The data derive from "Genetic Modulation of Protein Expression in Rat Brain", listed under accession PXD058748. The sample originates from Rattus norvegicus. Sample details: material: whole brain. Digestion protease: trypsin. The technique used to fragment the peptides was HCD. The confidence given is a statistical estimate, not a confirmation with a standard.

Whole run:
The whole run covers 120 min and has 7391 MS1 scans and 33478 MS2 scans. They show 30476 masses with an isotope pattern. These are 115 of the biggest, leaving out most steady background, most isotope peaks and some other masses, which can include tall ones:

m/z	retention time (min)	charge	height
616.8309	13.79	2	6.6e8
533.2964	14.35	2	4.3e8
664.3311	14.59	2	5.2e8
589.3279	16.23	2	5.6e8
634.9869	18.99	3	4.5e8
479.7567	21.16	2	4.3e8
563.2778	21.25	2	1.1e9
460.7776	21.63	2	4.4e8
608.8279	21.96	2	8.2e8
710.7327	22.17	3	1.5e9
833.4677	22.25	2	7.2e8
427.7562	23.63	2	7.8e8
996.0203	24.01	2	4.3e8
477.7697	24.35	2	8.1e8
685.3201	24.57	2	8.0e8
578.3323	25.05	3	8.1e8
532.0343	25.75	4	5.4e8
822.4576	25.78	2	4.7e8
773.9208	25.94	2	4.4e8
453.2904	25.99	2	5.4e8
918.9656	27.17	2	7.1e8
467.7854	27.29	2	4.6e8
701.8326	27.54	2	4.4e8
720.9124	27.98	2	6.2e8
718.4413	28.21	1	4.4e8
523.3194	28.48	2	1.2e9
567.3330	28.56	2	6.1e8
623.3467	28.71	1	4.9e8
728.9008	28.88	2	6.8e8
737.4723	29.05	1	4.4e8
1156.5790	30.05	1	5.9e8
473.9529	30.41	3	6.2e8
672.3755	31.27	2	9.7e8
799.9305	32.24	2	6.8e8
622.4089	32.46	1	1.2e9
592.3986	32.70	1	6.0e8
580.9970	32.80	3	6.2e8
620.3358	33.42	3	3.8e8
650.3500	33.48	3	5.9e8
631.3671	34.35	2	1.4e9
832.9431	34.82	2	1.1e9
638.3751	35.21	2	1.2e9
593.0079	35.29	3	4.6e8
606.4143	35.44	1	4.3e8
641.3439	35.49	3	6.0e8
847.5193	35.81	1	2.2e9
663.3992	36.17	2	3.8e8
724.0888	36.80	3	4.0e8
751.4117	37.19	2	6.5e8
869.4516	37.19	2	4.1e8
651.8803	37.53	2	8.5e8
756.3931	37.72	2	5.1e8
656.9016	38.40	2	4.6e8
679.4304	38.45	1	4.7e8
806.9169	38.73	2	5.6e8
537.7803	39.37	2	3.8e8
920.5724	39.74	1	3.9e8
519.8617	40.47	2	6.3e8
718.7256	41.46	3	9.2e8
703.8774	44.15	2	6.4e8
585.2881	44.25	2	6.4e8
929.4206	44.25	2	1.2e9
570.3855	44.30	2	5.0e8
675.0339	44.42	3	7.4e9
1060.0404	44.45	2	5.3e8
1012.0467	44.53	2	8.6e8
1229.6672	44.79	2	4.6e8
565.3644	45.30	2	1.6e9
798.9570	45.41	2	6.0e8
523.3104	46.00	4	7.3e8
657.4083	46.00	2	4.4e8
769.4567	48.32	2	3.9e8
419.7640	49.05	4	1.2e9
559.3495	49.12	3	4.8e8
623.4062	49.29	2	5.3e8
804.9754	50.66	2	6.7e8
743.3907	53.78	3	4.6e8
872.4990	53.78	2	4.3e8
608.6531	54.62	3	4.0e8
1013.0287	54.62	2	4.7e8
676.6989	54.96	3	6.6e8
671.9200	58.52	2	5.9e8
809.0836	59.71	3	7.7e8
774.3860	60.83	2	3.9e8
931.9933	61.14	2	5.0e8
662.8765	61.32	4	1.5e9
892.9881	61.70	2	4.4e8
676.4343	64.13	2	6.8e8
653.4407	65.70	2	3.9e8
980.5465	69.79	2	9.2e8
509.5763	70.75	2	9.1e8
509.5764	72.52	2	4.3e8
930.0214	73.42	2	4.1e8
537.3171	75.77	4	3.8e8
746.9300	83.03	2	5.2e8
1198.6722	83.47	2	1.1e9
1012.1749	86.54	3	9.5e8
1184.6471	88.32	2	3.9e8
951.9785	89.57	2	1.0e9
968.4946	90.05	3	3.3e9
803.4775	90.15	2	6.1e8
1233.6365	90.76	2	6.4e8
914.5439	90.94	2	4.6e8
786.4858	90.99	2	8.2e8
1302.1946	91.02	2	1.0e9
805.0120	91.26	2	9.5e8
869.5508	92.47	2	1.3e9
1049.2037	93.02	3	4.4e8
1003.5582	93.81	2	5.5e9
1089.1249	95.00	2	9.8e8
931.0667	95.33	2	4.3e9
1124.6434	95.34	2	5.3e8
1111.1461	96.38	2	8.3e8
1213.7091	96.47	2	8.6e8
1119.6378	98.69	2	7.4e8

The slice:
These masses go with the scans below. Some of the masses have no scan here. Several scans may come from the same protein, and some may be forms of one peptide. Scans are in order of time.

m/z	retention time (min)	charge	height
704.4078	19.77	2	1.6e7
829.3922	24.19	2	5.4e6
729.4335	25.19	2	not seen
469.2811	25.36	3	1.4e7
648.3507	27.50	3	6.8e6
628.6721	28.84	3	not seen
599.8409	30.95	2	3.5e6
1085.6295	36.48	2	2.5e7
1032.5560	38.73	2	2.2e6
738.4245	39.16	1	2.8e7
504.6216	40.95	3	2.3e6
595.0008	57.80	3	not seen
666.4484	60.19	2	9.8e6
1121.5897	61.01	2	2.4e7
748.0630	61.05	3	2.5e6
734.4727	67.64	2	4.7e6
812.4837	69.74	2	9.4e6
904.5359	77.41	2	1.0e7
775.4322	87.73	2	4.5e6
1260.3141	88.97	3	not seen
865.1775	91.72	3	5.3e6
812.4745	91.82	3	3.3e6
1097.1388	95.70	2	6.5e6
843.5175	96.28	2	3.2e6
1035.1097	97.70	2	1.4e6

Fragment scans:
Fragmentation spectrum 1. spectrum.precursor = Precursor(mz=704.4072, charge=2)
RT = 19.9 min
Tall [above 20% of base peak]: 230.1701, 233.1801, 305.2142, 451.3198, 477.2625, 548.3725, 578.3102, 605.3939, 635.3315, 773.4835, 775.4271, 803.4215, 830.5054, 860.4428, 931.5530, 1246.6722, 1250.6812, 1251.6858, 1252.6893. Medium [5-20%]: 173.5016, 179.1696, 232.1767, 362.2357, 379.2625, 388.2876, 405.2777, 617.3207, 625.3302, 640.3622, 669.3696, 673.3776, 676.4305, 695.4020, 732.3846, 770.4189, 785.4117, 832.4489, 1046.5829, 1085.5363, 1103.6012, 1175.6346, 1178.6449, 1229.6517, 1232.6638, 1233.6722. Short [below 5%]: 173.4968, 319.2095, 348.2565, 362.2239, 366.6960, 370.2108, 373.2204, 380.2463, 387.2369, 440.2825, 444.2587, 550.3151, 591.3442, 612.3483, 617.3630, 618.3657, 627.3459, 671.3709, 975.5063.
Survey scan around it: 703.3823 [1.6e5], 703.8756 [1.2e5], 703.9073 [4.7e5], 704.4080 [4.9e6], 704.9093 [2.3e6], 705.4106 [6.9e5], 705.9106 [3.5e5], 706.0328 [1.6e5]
Fragment ions:
* 451.32 = y1
* 548.37 = y2
* 605.39 = y3
* 676.43 = y4
* 773.48 = y5
* 830.51 = y6
* 931.55 = y7
* 1046.58 = y8
* 362.24 = b1
* 477.26 = b2
* 578.31 = b3
* 635.33 = b4
* 732.38 = b5
* 803.42 = b6
* 860.44 = b7
* 617.32 = b4-H2O
* 785.41 = b6-H2O
* 550.32 = a3
* 775.43 = a6
* 832.45 = a7
* 695.40 = p-H2O 2+
* 305.21 = whole tag
Candidate: (+304.21)-GDTGPAGPK(+304.21) (prob. 99%)

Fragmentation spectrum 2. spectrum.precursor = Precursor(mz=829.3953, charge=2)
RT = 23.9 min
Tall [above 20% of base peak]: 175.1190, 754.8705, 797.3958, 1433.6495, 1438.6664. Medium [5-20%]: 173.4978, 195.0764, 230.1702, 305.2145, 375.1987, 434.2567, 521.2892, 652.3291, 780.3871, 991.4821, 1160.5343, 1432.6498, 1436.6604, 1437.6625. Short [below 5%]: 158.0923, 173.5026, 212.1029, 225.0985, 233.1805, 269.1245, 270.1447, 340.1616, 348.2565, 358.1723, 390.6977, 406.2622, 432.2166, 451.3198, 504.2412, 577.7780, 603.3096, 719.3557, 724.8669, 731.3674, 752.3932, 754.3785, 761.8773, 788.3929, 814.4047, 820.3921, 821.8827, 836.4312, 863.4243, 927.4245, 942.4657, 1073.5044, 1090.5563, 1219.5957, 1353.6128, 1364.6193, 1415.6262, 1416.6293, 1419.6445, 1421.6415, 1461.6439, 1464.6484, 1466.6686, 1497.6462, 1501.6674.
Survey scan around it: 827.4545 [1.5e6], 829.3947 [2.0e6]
Fragment ions:
* 175.12 = y1
* 375.20 = y3
* 504.24 = y4
* 603.31 = y5
* 731.37 = y6
* 434.26 = b1
* 521.29 = b2
* 652.33 = b3
* 780.39 = b4
* 927.42 = b5
* 158.09 = y1-NH3
* 358.17 = y3-NH3
* 814.40 = y7-CH4SO
* 942.47 = y8-CH4SO
* 1073.50 = y9-CH4SO
* 1160.53 = y10-CH4SO
* 863.42 = b5-CH4SO
* 991.48 = b6-CH4SO
* 1090.56 = b7-CH4SO
* 1219.60 = b8-CH4SO
* 406.26 = a1
* 752.39 = a4
* 797.40 = p-CH4SO 2+
* 820.39 = p-H2O 2+
* 305.21 = whole tag
Candidate: (+304.21)-ESMQM(+15.99)QVEAER (prob. 99%)

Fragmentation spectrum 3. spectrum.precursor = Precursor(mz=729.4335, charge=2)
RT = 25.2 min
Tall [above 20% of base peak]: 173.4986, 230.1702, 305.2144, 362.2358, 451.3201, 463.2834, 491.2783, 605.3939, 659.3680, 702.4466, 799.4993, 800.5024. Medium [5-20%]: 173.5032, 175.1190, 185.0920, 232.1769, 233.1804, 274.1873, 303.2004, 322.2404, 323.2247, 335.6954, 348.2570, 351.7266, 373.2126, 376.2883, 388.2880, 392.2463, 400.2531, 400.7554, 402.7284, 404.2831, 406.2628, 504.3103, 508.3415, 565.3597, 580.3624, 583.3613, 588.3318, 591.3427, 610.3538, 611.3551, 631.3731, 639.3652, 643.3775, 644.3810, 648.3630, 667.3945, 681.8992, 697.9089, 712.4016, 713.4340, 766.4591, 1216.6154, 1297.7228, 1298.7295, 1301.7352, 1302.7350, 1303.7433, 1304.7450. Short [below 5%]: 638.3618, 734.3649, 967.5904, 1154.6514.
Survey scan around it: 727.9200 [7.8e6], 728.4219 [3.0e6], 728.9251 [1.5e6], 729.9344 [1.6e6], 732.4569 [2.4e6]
Fragment ions:
* 451.32 = y1
* 508.34 = y2
* 605.39 = y3
* 702.45 = y4
* 351.73 = y4 2+
* 799.50 = y5
* 400.25 = y5 2+
* 967.59 = y7
* 362.24 = b1
* 491.28 = b2
* 588.33 = b3
* 659.37 = b4
* 463.28 = a2
* 631.37 = a4
* 305.21 = whole tag
* 400.76 = y5 2+ M+1
Candidate: (+304.21)-GEPAPPPGK(+304.21) (prob. 99%)

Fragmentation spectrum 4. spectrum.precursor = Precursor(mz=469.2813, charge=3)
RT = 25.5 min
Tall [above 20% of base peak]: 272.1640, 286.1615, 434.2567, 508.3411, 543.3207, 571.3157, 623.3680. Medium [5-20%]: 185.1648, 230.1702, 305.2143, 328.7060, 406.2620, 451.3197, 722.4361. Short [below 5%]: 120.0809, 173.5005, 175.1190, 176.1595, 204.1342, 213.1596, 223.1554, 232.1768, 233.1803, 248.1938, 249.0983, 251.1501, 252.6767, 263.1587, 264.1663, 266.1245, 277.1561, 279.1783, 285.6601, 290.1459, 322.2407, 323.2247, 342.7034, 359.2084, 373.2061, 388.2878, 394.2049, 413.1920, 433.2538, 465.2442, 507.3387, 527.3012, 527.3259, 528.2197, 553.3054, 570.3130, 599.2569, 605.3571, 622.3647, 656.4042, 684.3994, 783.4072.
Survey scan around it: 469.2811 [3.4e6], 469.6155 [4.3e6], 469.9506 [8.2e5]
Fragment ions:
* 451.32 = y1
* 508.34 = y2
* 623.37 = y3
* 722.44 = y4
* 279.18 = y5 3+
* 434.26 = b1
* 571.32 = b2
* 286.16 = b2 2+
* 684.40 = b3
* 342.70 = b3 2+
* 605.36 = y3-H2O
* 553.31 = b2-H2O
* 277.16 = b2-H2O 2+
* 406.26 = a1
* 543.32 = a2
* 656.40 = a3
* 185.16 = internal-LV-CO
* 213.16 = internal-LV
* 223.16 = internal-HL-CO
* 251.15 = internal-HL
* 465.24 = internal-HLVD
* 305.21 = whole tag
Candidate: (+304.21)-EHLVDGK(+304.21) (prob. 99%)

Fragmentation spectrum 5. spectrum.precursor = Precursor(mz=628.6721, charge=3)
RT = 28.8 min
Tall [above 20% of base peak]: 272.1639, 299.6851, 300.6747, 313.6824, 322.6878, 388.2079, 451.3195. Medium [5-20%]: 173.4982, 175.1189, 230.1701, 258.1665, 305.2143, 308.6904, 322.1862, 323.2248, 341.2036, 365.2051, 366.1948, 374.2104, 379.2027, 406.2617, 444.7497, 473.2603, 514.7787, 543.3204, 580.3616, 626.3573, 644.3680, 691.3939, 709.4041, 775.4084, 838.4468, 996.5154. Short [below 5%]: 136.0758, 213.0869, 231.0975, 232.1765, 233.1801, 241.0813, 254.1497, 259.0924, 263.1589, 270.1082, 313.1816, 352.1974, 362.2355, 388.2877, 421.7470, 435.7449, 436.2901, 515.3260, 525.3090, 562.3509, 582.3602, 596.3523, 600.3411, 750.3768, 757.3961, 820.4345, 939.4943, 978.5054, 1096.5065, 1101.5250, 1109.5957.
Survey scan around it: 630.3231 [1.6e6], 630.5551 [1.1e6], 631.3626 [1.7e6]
Fragment ions:
* 451.32 = y1
* 580.36 = y2
* 709.40 = y3
* 838.45 = y4
* 939.49 = y5
* 996.52 = y6
* 1109.60 = y7
* 406.26 = b1
* 543.32 = b2
* 272.16 = b2 2+
* 644.37 = b3
* 322.69 = b3 2+
* 775.41 = b4
* 388.21 = b4 2+
* 444.75 = b5 2+
* 473.26 = b6 2+
* 562.35 = y2-H2O
* 691.39 = y3-H2O
* 820.43 = y4-H2O
* 978.51 = y6-H2O
* 525.31 = b2-H2O
* 263.16 = b2-H2O 2+
* 626.36 = b3-H2O
* 313.68 = b3-H2O 2+
* 757.40 = b4-H2O
* 379.20 = b4-H2O 2+
* 435.74 = b5-H2O 2+
* 514.78 = b7-H2O 2+
* 515.33 = a2
* 213.09 = internal-TE-H2O
* 231.10 = internal-TE
* 241.08 = internal-EE-H2O
* 259.09 = internal-EE
* 305.21 = whole tag
Candidate: (+304.21)-THTMLGTEEEK(+304.21) (prob. 99%)

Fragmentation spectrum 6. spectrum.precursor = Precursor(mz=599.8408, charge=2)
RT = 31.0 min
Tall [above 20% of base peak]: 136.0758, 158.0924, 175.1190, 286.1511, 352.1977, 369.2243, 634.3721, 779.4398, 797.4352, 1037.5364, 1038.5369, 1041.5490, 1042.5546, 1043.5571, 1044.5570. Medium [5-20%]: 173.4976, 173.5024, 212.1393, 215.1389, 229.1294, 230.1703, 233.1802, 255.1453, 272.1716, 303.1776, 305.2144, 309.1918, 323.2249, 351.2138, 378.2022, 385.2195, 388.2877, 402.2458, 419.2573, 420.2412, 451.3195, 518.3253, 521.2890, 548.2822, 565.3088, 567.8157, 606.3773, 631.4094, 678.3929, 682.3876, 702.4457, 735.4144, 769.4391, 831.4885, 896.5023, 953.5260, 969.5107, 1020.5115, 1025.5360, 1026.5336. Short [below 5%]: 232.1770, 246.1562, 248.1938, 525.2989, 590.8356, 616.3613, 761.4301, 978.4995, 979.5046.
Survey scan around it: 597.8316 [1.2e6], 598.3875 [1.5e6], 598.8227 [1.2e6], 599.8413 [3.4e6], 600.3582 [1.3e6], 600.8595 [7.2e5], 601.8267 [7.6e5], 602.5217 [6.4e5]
Fragment ions:
* 175.12 = y1
* 246.16 = y2
* 303.18 = y3
* 402.25 = y4
* 565.31 = y5
* 678.39 = y6
* 779.44 = y7
* 420.24 = b1
* 521.29 = b2
* 634.37 = b3
* 797.44 = b4
* 896.50 = b5
* 953.53 = b6
* 158.09 = y1-NH3
* 229.13 = y2-NH3
* 286.15 = y3-NH3
* 385.22 = y4-NH3
* 548.28 = y5-NH3
* 761.43 = y7-H2O
* 616.36 = b3-H2O
* 606.38 = a3
* 769.44 = a4
* 590.84 = p-H2O 2+
* 215.14 = internal-TL
* 378.20 = internal-TLY
* 136.08 = imm Y
* 305.21 = whole tag
Candidate: (+304.21)-DTLYVGAR (prob. 99%)

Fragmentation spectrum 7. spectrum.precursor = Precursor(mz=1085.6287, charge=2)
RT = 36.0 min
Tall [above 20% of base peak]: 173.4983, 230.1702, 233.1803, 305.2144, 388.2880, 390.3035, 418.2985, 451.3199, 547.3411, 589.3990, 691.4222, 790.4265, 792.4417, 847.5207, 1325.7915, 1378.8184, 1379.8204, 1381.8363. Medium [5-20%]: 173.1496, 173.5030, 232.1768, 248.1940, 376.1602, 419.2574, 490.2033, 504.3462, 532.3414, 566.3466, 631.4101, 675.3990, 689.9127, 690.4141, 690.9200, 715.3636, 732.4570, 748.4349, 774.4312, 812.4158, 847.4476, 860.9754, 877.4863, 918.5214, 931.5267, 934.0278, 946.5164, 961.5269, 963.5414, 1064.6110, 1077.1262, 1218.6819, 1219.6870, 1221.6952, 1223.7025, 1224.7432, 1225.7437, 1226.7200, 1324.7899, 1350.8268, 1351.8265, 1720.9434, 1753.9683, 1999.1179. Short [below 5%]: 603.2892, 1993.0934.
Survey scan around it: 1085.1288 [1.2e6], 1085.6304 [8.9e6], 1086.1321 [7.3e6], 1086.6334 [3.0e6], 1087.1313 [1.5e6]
Fragment ions:
* 451.32 = y1
* 566.35 = y2
* 792.44 = y4
* 1224.74 = y5
* 690.92 = y7 2+
* 748.43 = y8 2+
* 418.30 = b1
* 547.34 = b2
* 675.40 = b3
* 790.43 = b4
* 847.45 = b5
* 946.52 = b6
* 1378.82 = b7
* 689.91 = b7 2+
* 774.43 = y4-H2O
* 390.30 = a1
* 918.52 = a6
* 1350.83 = a7
* 1077.13 = p-NH3 2+
* 589.40 = internal-GVK(+304.21)
* 305.21 = whole tag
* 691.42 = y7 2+ M+1
* 1225.74 = y5 M+1
* 1351.83 = a7 M+1
Candidate: (+304.21)-IEQDGVK(+304.21)PEDK(+304.21) (prob. 99%)

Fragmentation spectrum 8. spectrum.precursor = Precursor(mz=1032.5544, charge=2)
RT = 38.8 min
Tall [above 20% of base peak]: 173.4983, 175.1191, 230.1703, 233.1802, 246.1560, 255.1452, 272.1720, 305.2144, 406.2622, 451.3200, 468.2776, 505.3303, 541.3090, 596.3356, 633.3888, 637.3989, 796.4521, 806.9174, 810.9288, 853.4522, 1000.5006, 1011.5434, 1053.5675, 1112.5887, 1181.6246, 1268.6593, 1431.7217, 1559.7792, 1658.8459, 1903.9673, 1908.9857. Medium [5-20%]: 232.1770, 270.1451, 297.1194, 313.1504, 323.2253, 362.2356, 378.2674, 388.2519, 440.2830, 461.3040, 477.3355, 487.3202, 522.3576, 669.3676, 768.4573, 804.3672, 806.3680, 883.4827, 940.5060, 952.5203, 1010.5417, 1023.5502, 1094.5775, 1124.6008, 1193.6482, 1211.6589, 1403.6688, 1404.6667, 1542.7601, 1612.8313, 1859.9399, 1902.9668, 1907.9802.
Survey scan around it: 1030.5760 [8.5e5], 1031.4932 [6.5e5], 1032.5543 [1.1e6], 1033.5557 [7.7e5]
Fragment ions:
* 175.12 = y1
* 272.17 = y2
* 541.31 = y5
* 669.37 = y7
* 853.45 = y9
* 952.52 = y10
* 1053.57 = y11
* 1124.60 = y12
* 1181.62 = y13
* 1268.66 = y14
* 1431.72 = y15
* 1559.78 = y16
* 1658.85 = y17
* 406.26 = b1
* 505.33 = b2
* 633.39 = b3
* 796.45 = b4
* 883.48 = b5
* 940.51 = b6
* 1011.54 = b7
* 1112.59 = b8
* 1211.66 = b9
* 255.15 = y2-NH3
* 1542.76 = y16-NH3
* 487.32 = b2-H2O
* 1094.58 = b8-H2O
* 1193.65 = b9-H2O
* 378.27 = a1
* 477.34 = a2
* 768.46 = a4
* 1023.55 = p-H2O 2+
* 270.15 = internal-PAT
* 313.15 = internal-PSGA
* 305.21 = whole tag
Candidate: (+304.21)-TVQYSGATVPSGAPATPR (prob. 99%)

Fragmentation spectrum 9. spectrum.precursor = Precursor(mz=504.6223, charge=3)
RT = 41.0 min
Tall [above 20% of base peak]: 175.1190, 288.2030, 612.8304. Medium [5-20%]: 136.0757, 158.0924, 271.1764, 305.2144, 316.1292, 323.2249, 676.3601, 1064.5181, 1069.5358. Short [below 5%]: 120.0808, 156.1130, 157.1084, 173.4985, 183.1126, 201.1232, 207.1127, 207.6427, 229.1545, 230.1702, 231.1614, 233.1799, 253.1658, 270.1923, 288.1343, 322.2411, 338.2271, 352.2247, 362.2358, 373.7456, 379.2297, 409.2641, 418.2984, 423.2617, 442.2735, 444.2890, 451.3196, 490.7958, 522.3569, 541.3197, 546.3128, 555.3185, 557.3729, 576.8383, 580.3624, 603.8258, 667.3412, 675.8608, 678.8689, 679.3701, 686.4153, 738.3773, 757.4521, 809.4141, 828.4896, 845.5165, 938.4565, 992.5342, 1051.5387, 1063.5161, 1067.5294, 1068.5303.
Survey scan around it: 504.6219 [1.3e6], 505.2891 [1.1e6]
Fragment ions:
* 175.12 = y1
* 288.20 = y2
* 667.34 = y5
* 738.38 = y6
* 809.41 = y7
* 938.46 = y8
* 1051.54 = y9
* 231.16 = b1 2+
* 352.22 = b3 2+
* 845.52 = b5
* 423.26 = b5 2+
* 555.32 = b7 2+
* 612.83 = b8 2+
* 157.11 = y1-H2O
* 158.09 = y1-NH3
* 270.19 = y2-H2O
* 271.18 = y2-NH3
* 557.37 = b2-NH3
* 686.42 = b3-NH3
* 757.45 = b4-NH3
* 379.23 = b4-NH3 2+
* 828.49 = b5-NH3
* 546.31 = b7-H2O 2+
* 603.83 = b8-H2O 2+
* 136.08 = imm Y
* 305.21 = whole tag
Candidate: (+304.21)-RLEAAYTDLR (prob. 99%)

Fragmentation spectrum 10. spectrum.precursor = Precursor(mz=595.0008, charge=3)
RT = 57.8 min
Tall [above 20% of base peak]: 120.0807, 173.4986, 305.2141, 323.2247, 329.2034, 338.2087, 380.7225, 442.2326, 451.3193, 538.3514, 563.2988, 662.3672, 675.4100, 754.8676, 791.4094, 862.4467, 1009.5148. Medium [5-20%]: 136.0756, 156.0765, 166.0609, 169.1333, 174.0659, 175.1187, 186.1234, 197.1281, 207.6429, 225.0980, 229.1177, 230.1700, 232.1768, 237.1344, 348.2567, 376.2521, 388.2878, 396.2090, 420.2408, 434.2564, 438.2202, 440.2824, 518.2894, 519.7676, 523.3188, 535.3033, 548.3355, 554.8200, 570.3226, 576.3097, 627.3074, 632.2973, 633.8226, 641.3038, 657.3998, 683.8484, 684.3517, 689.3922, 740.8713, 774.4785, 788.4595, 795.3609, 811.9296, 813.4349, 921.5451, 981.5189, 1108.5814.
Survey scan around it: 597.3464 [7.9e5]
Fragment ions:
* 451.32 = y1
* 538.35 = y2
* 675.41 = y3
* 338.21 = y3 2+
* 774.48 = y4
* 921.55 = y5
* 434.26 = b1
* 563.30 = b2
* 662.37 = b3
* 791.41 = b4
* 862.45 = b5
* 1009.51 = b6
* 1108.58 = b7
* 657.40 = y3-H2O
* 329.20 = y3-H2O 2+
* 535.30 = a2
* 981.52 = a6
* 225.10 = internal-HS
* 229.12 = internal-EV
* 237.13 = internal-VH
* 120.08 = imm F
* 305.21 = whole tag
Candidate: (+304.21)-EEVEAFVHSK(+304.21) (prob. 99%)

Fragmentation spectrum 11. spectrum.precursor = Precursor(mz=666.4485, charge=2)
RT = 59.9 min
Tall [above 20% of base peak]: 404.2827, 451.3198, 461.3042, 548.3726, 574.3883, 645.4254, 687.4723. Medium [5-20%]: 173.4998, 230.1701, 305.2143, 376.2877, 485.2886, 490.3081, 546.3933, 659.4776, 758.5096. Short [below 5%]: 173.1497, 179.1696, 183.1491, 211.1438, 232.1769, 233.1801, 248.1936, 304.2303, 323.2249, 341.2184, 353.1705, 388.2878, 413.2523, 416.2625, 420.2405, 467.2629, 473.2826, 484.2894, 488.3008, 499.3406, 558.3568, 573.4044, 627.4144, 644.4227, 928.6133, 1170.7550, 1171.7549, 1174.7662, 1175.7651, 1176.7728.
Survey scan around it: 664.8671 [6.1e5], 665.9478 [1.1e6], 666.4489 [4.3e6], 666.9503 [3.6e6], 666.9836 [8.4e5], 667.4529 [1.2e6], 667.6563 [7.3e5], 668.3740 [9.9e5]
Fragment ions:
* 451.32 = y1
* 548.37 = y2
* 645.43 = y3
* 758.51 = y4
* 928.61 = y6
* 404.28 = b1
* 461.30 = b2
* 574.39 = b3
* 687.47 = b4
* 627.41 = y3-H2O
* 376.29 = a1
* 546.39 = a3
* 659.48 = a4
* 183.15 = internal-IP-CO
* 211.14 = internal-IP
* 305.21 = whole tag
Candidate: (+304.21)-VGIIPPK(+304.21) (prob. 99%)

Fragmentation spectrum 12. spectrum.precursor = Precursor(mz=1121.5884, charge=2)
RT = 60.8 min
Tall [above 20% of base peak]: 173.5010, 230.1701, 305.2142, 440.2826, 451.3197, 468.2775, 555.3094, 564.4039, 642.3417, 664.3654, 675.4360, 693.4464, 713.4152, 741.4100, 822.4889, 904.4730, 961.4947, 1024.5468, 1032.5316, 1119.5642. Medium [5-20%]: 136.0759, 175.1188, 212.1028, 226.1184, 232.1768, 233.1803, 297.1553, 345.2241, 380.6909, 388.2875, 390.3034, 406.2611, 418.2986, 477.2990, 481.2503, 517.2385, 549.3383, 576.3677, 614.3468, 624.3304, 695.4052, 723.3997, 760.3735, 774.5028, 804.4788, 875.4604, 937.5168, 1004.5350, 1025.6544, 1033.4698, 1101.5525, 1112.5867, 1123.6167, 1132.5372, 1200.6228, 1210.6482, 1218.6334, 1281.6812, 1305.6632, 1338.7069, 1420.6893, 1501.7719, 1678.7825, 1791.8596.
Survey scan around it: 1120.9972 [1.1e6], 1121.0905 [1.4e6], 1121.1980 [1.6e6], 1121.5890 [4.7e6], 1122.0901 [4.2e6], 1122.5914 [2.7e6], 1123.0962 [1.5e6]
Fragment ions:
* 451.32 = y1
* 564.40 = y2
* 693.45 = y3
* 822.49 = y4
* 937.52 = y5
* 1024.55 = y6
* 1123.62 = y7
* 1210.65 = y8
* 1281.68 = y9
* 1338.71 = y10
* 1501.77 = y11
* 468.28 = b1
* 555.31 = b2
* 642.34 = b3
* 741.41 = b4
* 904.47 = b5
* 961.49 = b6
* 1032.53 = b7
* 1119.56 = b8
* 1218.63 = b9
* 1305.66 = b10
* 1420.69 = b11
* 1678.78 = b13
* 1791.86 = b14
* 675.44 = y3-H2O
* 804.48 = y4-H2O
* 624.33 = b3-H2O
* 723.40 = b4-H2O
* 1101.55 = b8-H2O
* 1200.62 = b9-H2O
* 440.28 = a1
* 614.35 = a3
* 713.42 = a4
* 1004.54 = a7
* 1112.59 = p-H2O 2+
* 136.08 = imm Y
* 305.21 = whole tag
Candidate: (+304.21)-YSSVYGASVSDEELK(+304.21) (prob. 99%)

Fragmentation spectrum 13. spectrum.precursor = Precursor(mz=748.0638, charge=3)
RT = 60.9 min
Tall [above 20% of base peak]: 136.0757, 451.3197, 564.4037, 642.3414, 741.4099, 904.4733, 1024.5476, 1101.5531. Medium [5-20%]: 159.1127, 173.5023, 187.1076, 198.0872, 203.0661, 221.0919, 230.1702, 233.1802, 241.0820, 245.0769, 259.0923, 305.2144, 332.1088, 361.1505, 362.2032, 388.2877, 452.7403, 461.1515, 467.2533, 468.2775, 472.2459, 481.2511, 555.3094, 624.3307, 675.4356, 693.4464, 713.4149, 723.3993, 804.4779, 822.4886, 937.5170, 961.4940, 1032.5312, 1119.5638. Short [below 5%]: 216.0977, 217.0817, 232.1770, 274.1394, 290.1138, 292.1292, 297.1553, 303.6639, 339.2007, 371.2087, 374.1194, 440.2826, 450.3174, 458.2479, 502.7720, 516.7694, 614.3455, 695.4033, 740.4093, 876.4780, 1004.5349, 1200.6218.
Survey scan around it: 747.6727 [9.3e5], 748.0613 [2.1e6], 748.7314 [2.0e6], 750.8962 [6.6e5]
The same neutral mass as scan 12, in a different charge state and at about the same time. The peaks in common include scan 12's b7, b8, y1, y2, y3, y4, y5 and y6.
Fragment ions:
* 451.32 = y1
* 564.40 = y2
* 693.45 = y3
* 822.49 = y4
* 937.52 = y5
* 1024.55 = y6
* 468.28 = b1
* 555.31 = b2
* 642.34 = b3
* 741.41 = b4
* 904.47 = b5
* 961.49 = b6
* 1032.53 = b7
* 1119.56 = b8
* 675.44 = y3-H2O
* 804.48 = y4-H2O
* 624.33 = b3-H2O
* 723.40 = b4-H2O
* 1101.55 = b8-H2O
* 1200.62 = b9-H2O
* 440.28 = a1
* 614.35 = a3
* 713.41 = a4
* 876.48 = a5
* 1004.53 = a7
* 159.11 = internal-SV-CO
* 187.11 = internal-SV
* 198.09 = internal-GAS-H2O
* 203.07 = internal-SD
* 216.10 = internal-GAS
* 217.08 = internal-DE-CO
* 221.09 = internal-YG
* 241.08 = internal-EE-H2O
* 245.08 = internal-DE
* 259.09 = internal-EE
* 274.14 = internal-SSV
* 292.13 = internal-YGA
* 332.11 = internal-SDE
* 374.12 = internal-DEE
* 461.15 = internal-SDEE
* 136.08 = imm Y
* 305.21 = whole tag
Candidate: (+304.21)-YSSVYGASVSDEELK(+304.21) (prob. 99%)

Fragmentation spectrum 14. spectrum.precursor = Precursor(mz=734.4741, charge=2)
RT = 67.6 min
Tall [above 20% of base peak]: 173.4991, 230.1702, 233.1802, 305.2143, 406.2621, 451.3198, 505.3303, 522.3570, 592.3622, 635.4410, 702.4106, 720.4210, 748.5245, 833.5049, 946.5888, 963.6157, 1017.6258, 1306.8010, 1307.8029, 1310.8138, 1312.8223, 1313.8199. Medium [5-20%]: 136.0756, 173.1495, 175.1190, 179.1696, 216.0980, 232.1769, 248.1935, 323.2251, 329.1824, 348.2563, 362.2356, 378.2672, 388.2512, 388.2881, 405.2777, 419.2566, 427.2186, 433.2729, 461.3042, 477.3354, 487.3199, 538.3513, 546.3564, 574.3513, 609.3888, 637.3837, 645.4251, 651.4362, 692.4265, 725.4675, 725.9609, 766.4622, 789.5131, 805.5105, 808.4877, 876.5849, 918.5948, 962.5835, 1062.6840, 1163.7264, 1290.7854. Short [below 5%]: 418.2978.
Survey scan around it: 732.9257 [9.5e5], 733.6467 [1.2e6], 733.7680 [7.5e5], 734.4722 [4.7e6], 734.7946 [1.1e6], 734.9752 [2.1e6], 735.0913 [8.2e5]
Fragment ions:
* 451.32 = y1
* 522.36 = y2
* 635.44 = y3
* 748.52 = y4
* 876.58 = y5
* 963.62 = y6
* 1062.68 = y7
* 406.26 = b1
* 505.33 = b2
* 592.36 = b3
* 720.42 = b4
* 833.50 = b5
* 946.59 = b6
* 1017.63 = b7
* 487.32 = b2-H2O
* 574.35 = b3-H2O
* 702.41 = b4-H2O
* 378.27 = a1
* 477.34 = a2
* 692.43 = a4
* 805.51 = a5
* 918.59 = a6
* 725.47 = p-H2O 2+
* 725.96 = p-NH3 2+
* 216.10 = internal-SQ
* 329.18 = internal-SQL
* 305.21 = whole tag
Candidate: (+304.21)-TVSQLLAK(+304.21) (prob. 99%)

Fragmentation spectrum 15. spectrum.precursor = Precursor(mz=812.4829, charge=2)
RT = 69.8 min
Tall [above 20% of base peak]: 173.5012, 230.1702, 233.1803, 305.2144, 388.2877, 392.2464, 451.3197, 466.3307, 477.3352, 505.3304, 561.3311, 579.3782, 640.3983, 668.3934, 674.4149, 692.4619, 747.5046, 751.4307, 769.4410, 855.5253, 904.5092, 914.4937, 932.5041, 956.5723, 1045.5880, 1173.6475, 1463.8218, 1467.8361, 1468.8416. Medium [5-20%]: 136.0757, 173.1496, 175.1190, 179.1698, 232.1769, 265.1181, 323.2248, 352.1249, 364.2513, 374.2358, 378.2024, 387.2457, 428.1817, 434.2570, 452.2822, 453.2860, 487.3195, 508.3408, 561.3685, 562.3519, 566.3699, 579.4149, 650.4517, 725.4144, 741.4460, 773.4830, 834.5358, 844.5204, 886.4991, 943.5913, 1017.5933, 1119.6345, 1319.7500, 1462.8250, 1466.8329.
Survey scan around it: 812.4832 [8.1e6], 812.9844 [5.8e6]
Fragment ions:
* 451.32 = y1
* 579.38 = y2
* 692.46 = y3
* 855.53 = y4
* 956.57 = y5
* 1119.63 = y6
* 392.25 = b1
* 505.33 = b2
* 668.39 = b3
* 769.44 = b4
* 932.50 = b5
* 1045.59 = b6
* 1173.65 = b7
* 561.37 = y2-H2O
* 562.35 = y2-NH3
* 487.32 = b2-H2O
* 751.43 = b4-H2O
* 914.49 = b5-H2O
* 364.25 = a1
* 477.34 = a2
* 640.40 = a3
* 741.45 = a4
* 904.51 = a5
* 1017.59 = a6
* 265.12 = internal-YT
* 378.20 = internal-LYT
* 428.18 = internal-YTY
* 136.08 = imm Y
* 305.21 = whole tag
Candidate: (+304.21)-SLYTYIQK(+304.21) (prob. 99%)

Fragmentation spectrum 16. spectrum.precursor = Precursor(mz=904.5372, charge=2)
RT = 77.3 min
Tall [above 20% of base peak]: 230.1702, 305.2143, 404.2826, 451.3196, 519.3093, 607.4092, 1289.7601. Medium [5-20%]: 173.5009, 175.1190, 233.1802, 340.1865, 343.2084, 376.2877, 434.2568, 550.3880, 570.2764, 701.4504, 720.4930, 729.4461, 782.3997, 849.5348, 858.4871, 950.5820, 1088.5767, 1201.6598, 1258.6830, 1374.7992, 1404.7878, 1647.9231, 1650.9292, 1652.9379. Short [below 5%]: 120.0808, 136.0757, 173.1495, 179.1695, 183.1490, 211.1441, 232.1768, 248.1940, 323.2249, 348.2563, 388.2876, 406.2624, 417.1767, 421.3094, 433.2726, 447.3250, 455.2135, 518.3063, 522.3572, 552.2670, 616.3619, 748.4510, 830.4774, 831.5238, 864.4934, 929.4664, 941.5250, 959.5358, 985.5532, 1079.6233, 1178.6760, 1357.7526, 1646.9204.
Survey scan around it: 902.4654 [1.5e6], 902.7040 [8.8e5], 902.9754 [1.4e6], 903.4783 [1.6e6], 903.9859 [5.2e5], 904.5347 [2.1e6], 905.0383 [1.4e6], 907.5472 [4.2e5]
Fragment ions:
* 451.32 = y1
* 550.39 = y2
* 607.41 = y3
* 720.49 = y4
* 849.53 = y5
* 950.58 = y6
* 1079.62 = y7
* 1289.76 = y9
* 1404.79 = y10
* 404.28 = b1
* 519.31 = b2
* 616.36 = b3
* 729.45 = b4
* 858.49 = b5
* 959.54 = b6
* 1088.58 = b7
* 1201.66 = b8
* 1258.68 = b9
* 1357.75 = b10
* 831.52 = y5-H2O
* 941.53 = b6-H2O
* 376.29 = a1
* 701.45 = a4
* 183.15 = internal-PL-CO
* 211.14 = internal-PL
* 340.19 = internal-PLE
* 455.21 = internal-DPLE
* 570.28 = internal-PLETE
* 305.21 = whole tag
Candidate: (+304.21)-VDPLETEIGVK(+304.21) (prob. 99%)

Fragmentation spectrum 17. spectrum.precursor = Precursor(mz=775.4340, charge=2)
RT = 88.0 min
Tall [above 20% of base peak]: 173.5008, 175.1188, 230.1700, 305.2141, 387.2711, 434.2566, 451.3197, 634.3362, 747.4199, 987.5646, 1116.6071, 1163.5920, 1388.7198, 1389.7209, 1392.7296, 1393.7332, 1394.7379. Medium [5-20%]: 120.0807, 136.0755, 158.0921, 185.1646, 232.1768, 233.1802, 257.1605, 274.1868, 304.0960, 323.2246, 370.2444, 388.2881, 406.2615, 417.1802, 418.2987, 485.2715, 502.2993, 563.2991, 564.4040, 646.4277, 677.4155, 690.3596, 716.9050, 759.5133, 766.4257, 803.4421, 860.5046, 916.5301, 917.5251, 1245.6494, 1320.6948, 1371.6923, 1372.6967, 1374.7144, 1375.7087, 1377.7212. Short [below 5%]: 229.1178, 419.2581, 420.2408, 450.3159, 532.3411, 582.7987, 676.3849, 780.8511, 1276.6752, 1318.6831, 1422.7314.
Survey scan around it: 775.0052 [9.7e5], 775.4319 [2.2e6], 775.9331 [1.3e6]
Fragment ions:
* 175.12 = y1
* 274.19 = y2
* 387.27 = y3
* 502.30 = y4
* 690.36 = y6
* 803.44 = y7
* 916.53 = y8
* 987.56 = y9
* 1116.61 = y10
* 434.26 = b1
* 563.30 = b2
* 634.34 = b3
* 747.42 = b4
* 860.50 = b5
* 917.53 = b6
* 1163.59 = b8
* 1276.68 = b9
* 158.09 = y1-NH3
* 257.16 = y2-NH3
* 370.24 = y3-NH3
* 485.27 = y4-NH3
* 406.26 = a1
* 766.43 = p-H2O 2+
* 229.12 = internal-DL
* 304.10 = internal-GMD
* 417.18 = internal-LGMD
* 305.21 = whole tag
Candidate: (+304.21)-EEALLGMDLVR (prob. 99%)

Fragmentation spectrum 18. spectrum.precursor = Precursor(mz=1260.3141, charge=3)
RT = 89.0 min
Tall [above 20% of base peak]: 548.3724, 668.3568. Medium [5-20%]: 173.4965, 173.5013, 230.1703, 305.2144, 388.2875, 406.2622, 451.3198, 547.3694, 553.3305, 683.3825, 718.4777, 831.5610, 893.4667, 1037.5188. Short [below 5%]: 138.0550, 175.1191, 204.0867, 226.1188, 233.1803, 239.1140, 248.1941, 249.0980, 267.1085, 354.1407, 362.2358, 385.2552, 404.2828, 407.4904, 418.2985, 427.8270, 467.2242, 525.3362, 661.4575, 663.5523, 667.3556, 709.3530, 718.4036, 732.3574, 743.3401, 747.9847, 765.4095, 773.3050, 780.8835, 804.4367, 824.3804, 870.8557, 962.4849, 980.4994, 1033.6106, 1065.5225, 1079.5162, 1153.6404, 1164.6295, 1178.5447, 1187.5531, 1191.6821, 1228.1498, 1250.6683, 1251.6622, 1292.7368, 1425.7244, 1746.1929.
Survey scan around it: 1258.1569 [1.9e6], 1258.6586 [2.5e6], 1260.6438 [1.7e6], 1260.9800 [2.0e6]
Fragment ions:
* 451.32 = y1
* 548.37 = y2
* 661.46 = y3
* 718.48 = y4
* 831.56 = y5
* 1033.61 = y7
* 1191.68 = y9
* 1292.74 = y10
* 406.26 = b1
* 553.33 = b2
* 668.36 = b3
* 765.41 = b4
* 893.47 = b5
* 980.50 = b6
* 1037.52 = b7
* 1079.52 = b17 2+
* 1187.55 = b19 2+
* 962.48 = b6-H2O
* 1178.54 = b19-H2O 2+
* 525.34 = a2
* 226.12 = internal-PQ
* 239.11 = internal-HT
* 249.10 = internal-EH-H2O
* 267.11 = internal-EH
* 354.14 = internal-HTD
* 467.22 = internal-HTDI
* 305.21 = whole tag
Candidate: (+304.21)-TFDPQSGPQNSSDILEHTDITTGSDLGIPK(+304.21) (prob. 99%)

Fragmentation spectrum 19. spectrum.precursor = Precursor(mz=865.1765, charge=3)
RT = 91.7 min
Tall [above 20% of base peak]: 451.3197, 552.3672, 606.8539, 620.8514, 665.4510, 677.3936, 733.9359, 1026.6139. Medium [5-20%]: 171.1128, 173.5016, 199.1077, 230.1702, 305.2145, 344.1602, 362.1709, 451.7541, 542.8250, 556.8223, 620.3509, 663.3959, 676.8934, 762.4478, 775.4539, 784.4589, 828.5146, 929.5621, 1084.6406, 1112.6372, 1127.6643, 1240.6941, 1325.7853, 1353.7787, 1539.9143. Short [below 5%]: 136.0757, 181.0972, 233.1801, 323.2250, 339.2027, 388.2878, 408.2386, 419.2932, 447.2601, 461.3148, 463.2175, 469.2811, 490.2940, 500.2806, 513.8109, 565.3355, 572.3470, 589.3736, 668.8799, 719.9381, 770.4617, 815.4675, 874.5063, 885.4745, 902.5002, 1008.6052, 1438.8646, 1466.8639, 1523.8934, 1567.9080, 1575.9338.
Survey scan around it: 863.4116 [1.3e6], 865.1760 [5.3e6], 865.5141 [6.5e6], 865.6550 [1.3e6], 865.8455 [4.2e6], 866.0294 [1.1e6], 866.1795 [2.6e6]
Fragment ions:
* 451.32 = y1
* 552.37 = y2
* 665.45 = y3
* 828.51 = y4
* 929.56 = y5
* 1026.61 = y6
* 513.81 = y6 2+
* 1127.66 = y7
* 461.31 = b1
* 589.37 = b2
* 815.47 = b4
* 408.24 = b4 2+
* 902.50 = b5
* 451.75 = b5 2+
* 500.28 = b6 2+
* 1112.64 = b7
* 556.82 = b7 2+
* 1240.69 = b8
* 620.85 = b8 2+
* 1353.78 = b9
* 677.39 = b9 2+
* 1466.86 = b10
* 733.94 = b10 2+
* 1567.91 = b11
* 784.46 = b11 2+
* 1008.61 = y6-H2O
* 572.35 = b2-NH3
* 885.47 = b5-NH3
* 668.88 = b9-NH3 2+
* 775.45 = b11-H2O 2+
* 874.51 = b13-H2O 2+
* 1084.64 = a7
* 1325.79 = a9
* 1438.86 = a10
* 1539.91 = a11
* 171.11 = internal-TP-CO
* 181.10 = internal-TP-H2O
* 199.11 = internal-TP
* 339.20 = internal-PLQ
* 344.16 = internal-PTY-H2O
* 362.17 = internal-PTY
* 463.22 = internal-TPTY
* 136.08 = imm Y
* 305.21 = whole tag
Candidate: (+304.21)-RQPESPLQLLTPTYITK(+304.21) (prob. 99%)

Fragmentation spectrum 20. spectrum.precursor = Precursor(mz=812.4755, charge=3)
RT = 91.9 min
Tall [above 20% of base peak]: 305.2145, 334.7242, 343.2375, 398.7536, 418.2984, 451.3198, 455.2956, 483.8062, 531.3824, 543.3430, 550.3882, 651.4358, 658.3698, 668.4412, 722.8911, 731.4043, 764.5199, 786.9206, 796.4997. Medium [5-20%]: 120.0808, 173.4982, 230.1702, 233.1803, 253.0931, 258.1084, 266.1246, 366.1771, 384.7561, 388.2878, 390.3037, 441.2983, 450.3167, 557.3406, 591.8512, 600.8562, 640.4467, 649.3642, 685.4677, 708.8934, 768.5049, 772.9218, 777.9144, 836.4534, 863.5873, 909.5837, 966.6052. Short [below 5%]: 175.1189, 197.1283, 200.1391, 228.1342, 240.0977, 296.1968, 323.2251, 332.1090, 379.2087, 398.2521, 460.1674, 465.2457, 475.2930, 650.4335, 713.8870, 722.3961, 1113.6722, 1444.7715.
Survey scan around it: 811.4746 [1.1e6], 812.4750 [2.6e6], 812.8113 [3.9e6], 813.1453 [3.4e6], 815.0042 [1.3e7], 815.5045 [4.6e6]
Fragment ions:
* 451.32 = y1
* 550.39 = y2
* 651.44 = y3
* 764.52 = y4
* 863.59 = y5
* 418.30 = b1
* 531.38 = b2
* 668.44 = b3
* 334.72 = b3 2+
* 796.50 = b4
* 398.75 = b4 2+
* 909.58 = b5
* 455.30 = b5 2+
* 966.61 = b6
* 483.81 = b6 2+
* 1113.67 = b7
* 557.34 = b7 2+
* 600.86 = b8 2+
* 658.37 = b9 2+
* 1444.77 = b10
* 722.89 = b10 2+
* 786.92 = b11 2+
* 836.45 = b12 2+
* 650.43 = b3-H2O
* 475.29 = b6-NH3 2+
* 591.85 = b8-H2O 2+
* 649.36 = b9-H2O 2+
* 713.89 = b10-H2O 2+
* 777.91 = b11-H2O 2+
* 390.30 = a1
* 640.45 = a3
* 768.50 = a4
* 200.14 = internal-QV-CO
* 228.13 = internal-QV
* 240.10 = internal-EQ-H2O
* 258.11 = internal-EQ
* 266.12 = internal-HQ
* 332.11 = internal-SDE
* 379.21 = internal-LHQ
* 460.17 = internal-SDEQ
* 120.08 = imm F
* 305.21 = whole tag
Candidate: (+304.21)-LLHQLGFSDEQVLTVK(+304.21) (prob. 99%)

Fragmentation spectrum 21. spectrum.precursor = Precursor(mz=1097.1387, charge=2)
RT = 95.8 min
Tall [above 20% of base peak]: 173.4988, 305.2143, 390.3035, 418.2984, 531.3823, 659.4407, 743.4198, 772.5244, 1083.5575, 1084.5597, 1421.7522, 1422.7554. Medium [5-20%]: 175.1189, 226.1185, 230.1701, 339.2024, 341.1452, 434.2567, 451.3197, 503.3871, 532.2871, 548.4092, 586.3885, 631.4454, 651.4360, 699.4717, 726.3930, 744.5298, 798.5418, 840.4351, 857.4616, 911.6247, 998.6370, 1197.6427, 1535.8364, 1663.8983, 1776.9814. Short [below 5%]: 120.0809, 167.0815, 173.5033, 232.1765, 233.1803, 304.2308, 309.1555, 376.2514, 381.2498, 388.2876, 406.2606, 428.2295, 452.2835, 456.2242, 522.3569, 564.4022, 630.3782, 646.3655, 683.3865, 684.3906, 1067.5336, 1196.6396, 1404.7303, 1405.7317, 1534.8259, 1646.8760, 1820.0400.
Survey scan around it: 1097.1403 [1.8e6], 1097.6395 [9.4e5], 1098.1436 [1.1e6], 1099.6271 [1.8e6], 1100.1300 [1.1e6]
Fragment ions:
* 175.12 = y1
* 646.37 = y5
* 743.42 = y6
* 857.46 = y7
* 1083.56 = y9
* 1196.64 = y10
* 1421.75 = y12
* 1534.83 = y13
* 418.30 = b1
* 531.38 = b2
* 659.44 = b3
* 772.52 = b4
* 532.29 = y4-NH3
* 726.39 = y6-NH3
* 840.44 = y7-NH3
* 1404.73 = y12-NH3
* 390.30 = a1
* 503.39 = a2
* 631.45 = a3
* 744.53 = a4
* 226.12 = internal-PQ
* 309.16 = internal-NPP
* 339.20 = internal-QIP
* 341.15 = internal-PEN
* 452.28 = internal-IQIP
* 456.22 = internal-PPNF
* 120.08 = imm F
* 305.21 = whole tag
* 1084.56 = y9 M+1
* 1405.73 = y12-NH3 M+1
Candidate: (+304.21)-LIQIPQLPENPPNFLR (prob. 99%)

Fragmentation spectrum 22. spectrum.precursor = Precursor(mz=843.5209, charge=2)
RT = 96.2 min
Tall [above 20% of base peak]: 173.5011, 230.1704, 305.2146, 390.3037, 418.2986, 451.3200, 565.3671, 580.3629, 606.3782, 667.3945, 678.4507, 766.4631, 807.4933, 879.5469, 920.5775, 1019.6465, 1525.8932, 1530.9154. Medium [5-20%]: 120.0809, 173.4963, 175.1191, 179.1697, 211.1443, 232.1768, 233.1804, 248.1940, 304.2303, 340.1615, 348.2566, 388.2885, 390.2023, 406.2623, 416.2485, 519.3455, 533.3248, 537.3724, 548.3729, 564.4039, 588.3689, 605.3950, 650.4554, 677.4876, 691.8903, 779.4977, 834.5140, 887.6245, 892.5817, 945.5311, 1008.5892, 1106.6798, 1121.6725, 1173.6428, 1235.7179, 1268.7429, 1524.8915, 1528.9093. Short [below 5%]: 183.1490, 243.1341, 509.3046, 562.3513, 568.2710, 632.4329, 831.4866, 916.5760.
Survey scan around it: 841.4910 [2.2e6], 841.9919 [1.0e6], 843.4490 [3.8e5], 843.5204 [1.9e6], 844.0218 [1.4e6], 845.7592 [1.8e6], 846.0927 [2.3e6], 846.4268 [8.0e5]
Fragment ions:
* 451.32 = y1
* 580.36 = y2
* 667.39 = y3
* 766.46 = y4
* 879.55 = y5
* 1008.59 = y6
* 1121.67 = y7
* 1268.74 = y8
* 418.30 = b1
* 565.37 = b2
* 678.45 = b3
* 807.49 = b4
* 920.58 = b5
* 1019.65 = b6
* 1106.68 = b7
* 1235.72 = b8
* 562.35 = y2-H2O
* 390.30 = a1
* 537.37 = a2
* 650.46 = a3
* 779.50 = a4
* 892.58 = a5
* 834.51 = p-H2O 2+
* 243.13 = internal-LE
* 390.20 = internal-FLE
* 120.08 = imm F
* 305.21 = whole tag
Candidate: (+304.21)-LFLEIVSEK(+304.21) (prob. 99%)

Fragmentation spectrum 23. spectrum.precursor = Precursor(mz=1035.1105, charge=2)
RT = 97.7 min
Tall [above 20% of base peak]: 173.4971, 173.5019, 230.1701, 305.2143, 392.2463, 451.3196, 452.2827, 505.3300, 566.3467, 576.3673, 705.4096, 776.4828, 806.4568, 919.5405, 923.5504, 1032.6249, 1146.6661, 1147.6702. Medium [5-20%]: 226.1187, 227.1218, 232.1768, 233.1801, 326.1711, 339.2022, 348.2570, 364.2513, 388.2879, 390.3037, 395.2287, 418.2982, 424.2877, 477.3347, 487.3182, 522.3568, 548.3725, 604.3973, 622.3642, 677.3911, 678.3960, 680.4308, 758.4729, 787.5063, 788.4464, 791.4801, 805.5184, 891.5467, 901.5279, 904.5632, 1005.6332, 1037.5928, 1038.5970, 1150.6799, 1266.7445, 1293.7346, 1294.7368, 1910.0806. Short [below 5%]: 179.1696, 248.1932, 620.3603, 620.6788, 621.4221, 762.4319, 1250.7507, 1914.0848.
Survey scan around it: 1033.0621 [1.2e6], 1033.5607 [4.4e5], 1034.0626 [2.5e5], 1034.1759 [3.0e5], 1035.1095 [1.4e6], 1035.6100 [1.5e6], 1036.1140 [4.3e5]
Fragment ions:
* 451.32 = y1
* 566.35 = y2
* 776.48 = y4
* 923.55 = y5
* 1037.59 = y6
* 1150.68 = y7
* 392.25 = b1
* 505.33 = b2
* 576.37 = b3
* 705.41 = b4
* 806.46 = b5
* 919.54 = b6
* 1032.62 = b7
* 1146.67 = b8
* 1293.73 = b9
* 758.47 = y4-H2O
* 487.32 = b2-H2O
* 788.45 = b5-H2O
* 901.53 = b6-H2O
* 364.25 = a1
* 477.33 = a2
* 548.37 = a3
* 891.55 = a6
* 326.17 = internal-PLD
* 305.21 = whole tag
* 1038.60 = y6 M+1
* 1147.67 = b8 M+1
Candidate: (+304.21)-SLAETLLNFPLDK(+304.21) (prob. 99%)

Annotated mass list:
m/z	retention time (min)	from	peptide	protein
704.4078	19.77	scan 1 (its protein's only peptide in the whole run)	(+304.21)-GDTGPAGPK(+304.21)	Col1a1 (rests on one peptide)
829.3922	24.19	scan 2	(+304.21)-ESMQM(+15.99)QVEAER	Stoml2
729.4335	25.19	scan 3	(+304.21)-GEPAPPPGK(+304.21)	Zc3h18
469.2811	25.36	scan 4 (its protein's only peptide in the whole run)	(+304.21)-EHLVDGK(+304.21)	RAS protein-specific guanine nucleotide-releasing factor 2 (A0ABK0LMJ3) (rests on one peptide)
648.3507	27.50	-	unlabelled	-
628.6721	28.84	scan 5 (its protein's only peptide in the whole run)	(+304.21)-THTMLGTEEEK(+304.21)	Washc1 (rests on one peptide)
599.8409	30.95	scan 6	(+304.21)-DTLYVGAR	Sema4d
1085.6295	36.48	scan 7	(+304.21)-IEQDGVK(+304.21)PEDK(+304.21)	Gap43
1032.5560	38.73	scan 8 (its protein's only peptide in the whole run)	(+304.21)-TVQYSGATVPSGAPATPR	Armcx2 (rests on one peptide)
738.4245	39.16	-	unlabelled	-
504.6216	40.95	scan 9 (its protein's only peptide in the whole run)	(+304.21)-RLEAAYTDLR	Tbca (rests on one peptide)
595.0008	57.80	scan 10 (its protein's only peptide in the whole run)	(+304.21)-EEVEAFVHSK(+304.21)	Carns1 (rests on one peptide)
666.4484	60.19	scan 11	(+304.21)-VGIIPPK(+304.21)	Psmc6
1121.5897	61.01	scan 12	(+304.21)-YSSVYGASVSDEELK(+304.21)	Chchd3
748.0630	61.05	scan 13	(+304.21)-YSSVYGASVSDEELK(+304.21)	Chchd3
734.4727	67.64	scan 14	(+304.21)-TVSQLLAK(+304.21)	Sema4d
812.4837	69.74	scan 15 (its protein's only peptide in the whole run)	(+304.21)-SLYTYIQK(+304.21)	Ptprs (rests on one peptide)
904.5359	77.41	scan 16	(+304.21)-VDPLETEIGVK(+304.21)	Ube3a
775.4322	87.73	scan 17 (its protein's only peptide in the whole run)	(+304.21)-EEALLGMDLVR	Scrn3 (rests on one peptide)
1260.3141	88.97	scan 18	(+304.21)-TFDPQSGPQNSSDILEHTDITTGSDLGIPK(+304.21)	Rtn3
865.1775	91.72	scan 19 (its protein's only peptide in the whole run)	(+304.21)-RQPESPLQLLTPTYITK(+304.21)	Senp8 (rests on one peptide)
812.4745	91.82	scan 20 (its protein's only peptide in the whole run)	(+304.21)-LLHQLGFSDEQVLTVK(+304.21)	Usp24 (rests on one peptide)
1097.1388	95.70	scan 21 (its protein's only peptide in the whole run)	(+304.21)-LIQIPQLPENPPNFLR	Hip1 (rests on one peptide)
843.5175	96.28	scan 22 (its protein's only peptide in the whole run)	(+304.21)-LFLEIVSEK(+304.21)	Abhd6 (rests on one peptide)
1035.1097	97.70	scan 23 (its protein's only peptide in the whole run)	(+304.21)-SLAETLLNFPLDK(+304.21)	Exd2 (rests on one peptide)

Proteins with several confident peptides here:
- Scans 6 and 14: 2 peptides of Semaphorin-4D (Sema4d, A0A8I6G5Q1). These scans cover residues 60-67 and 634-641 of its 862 residues.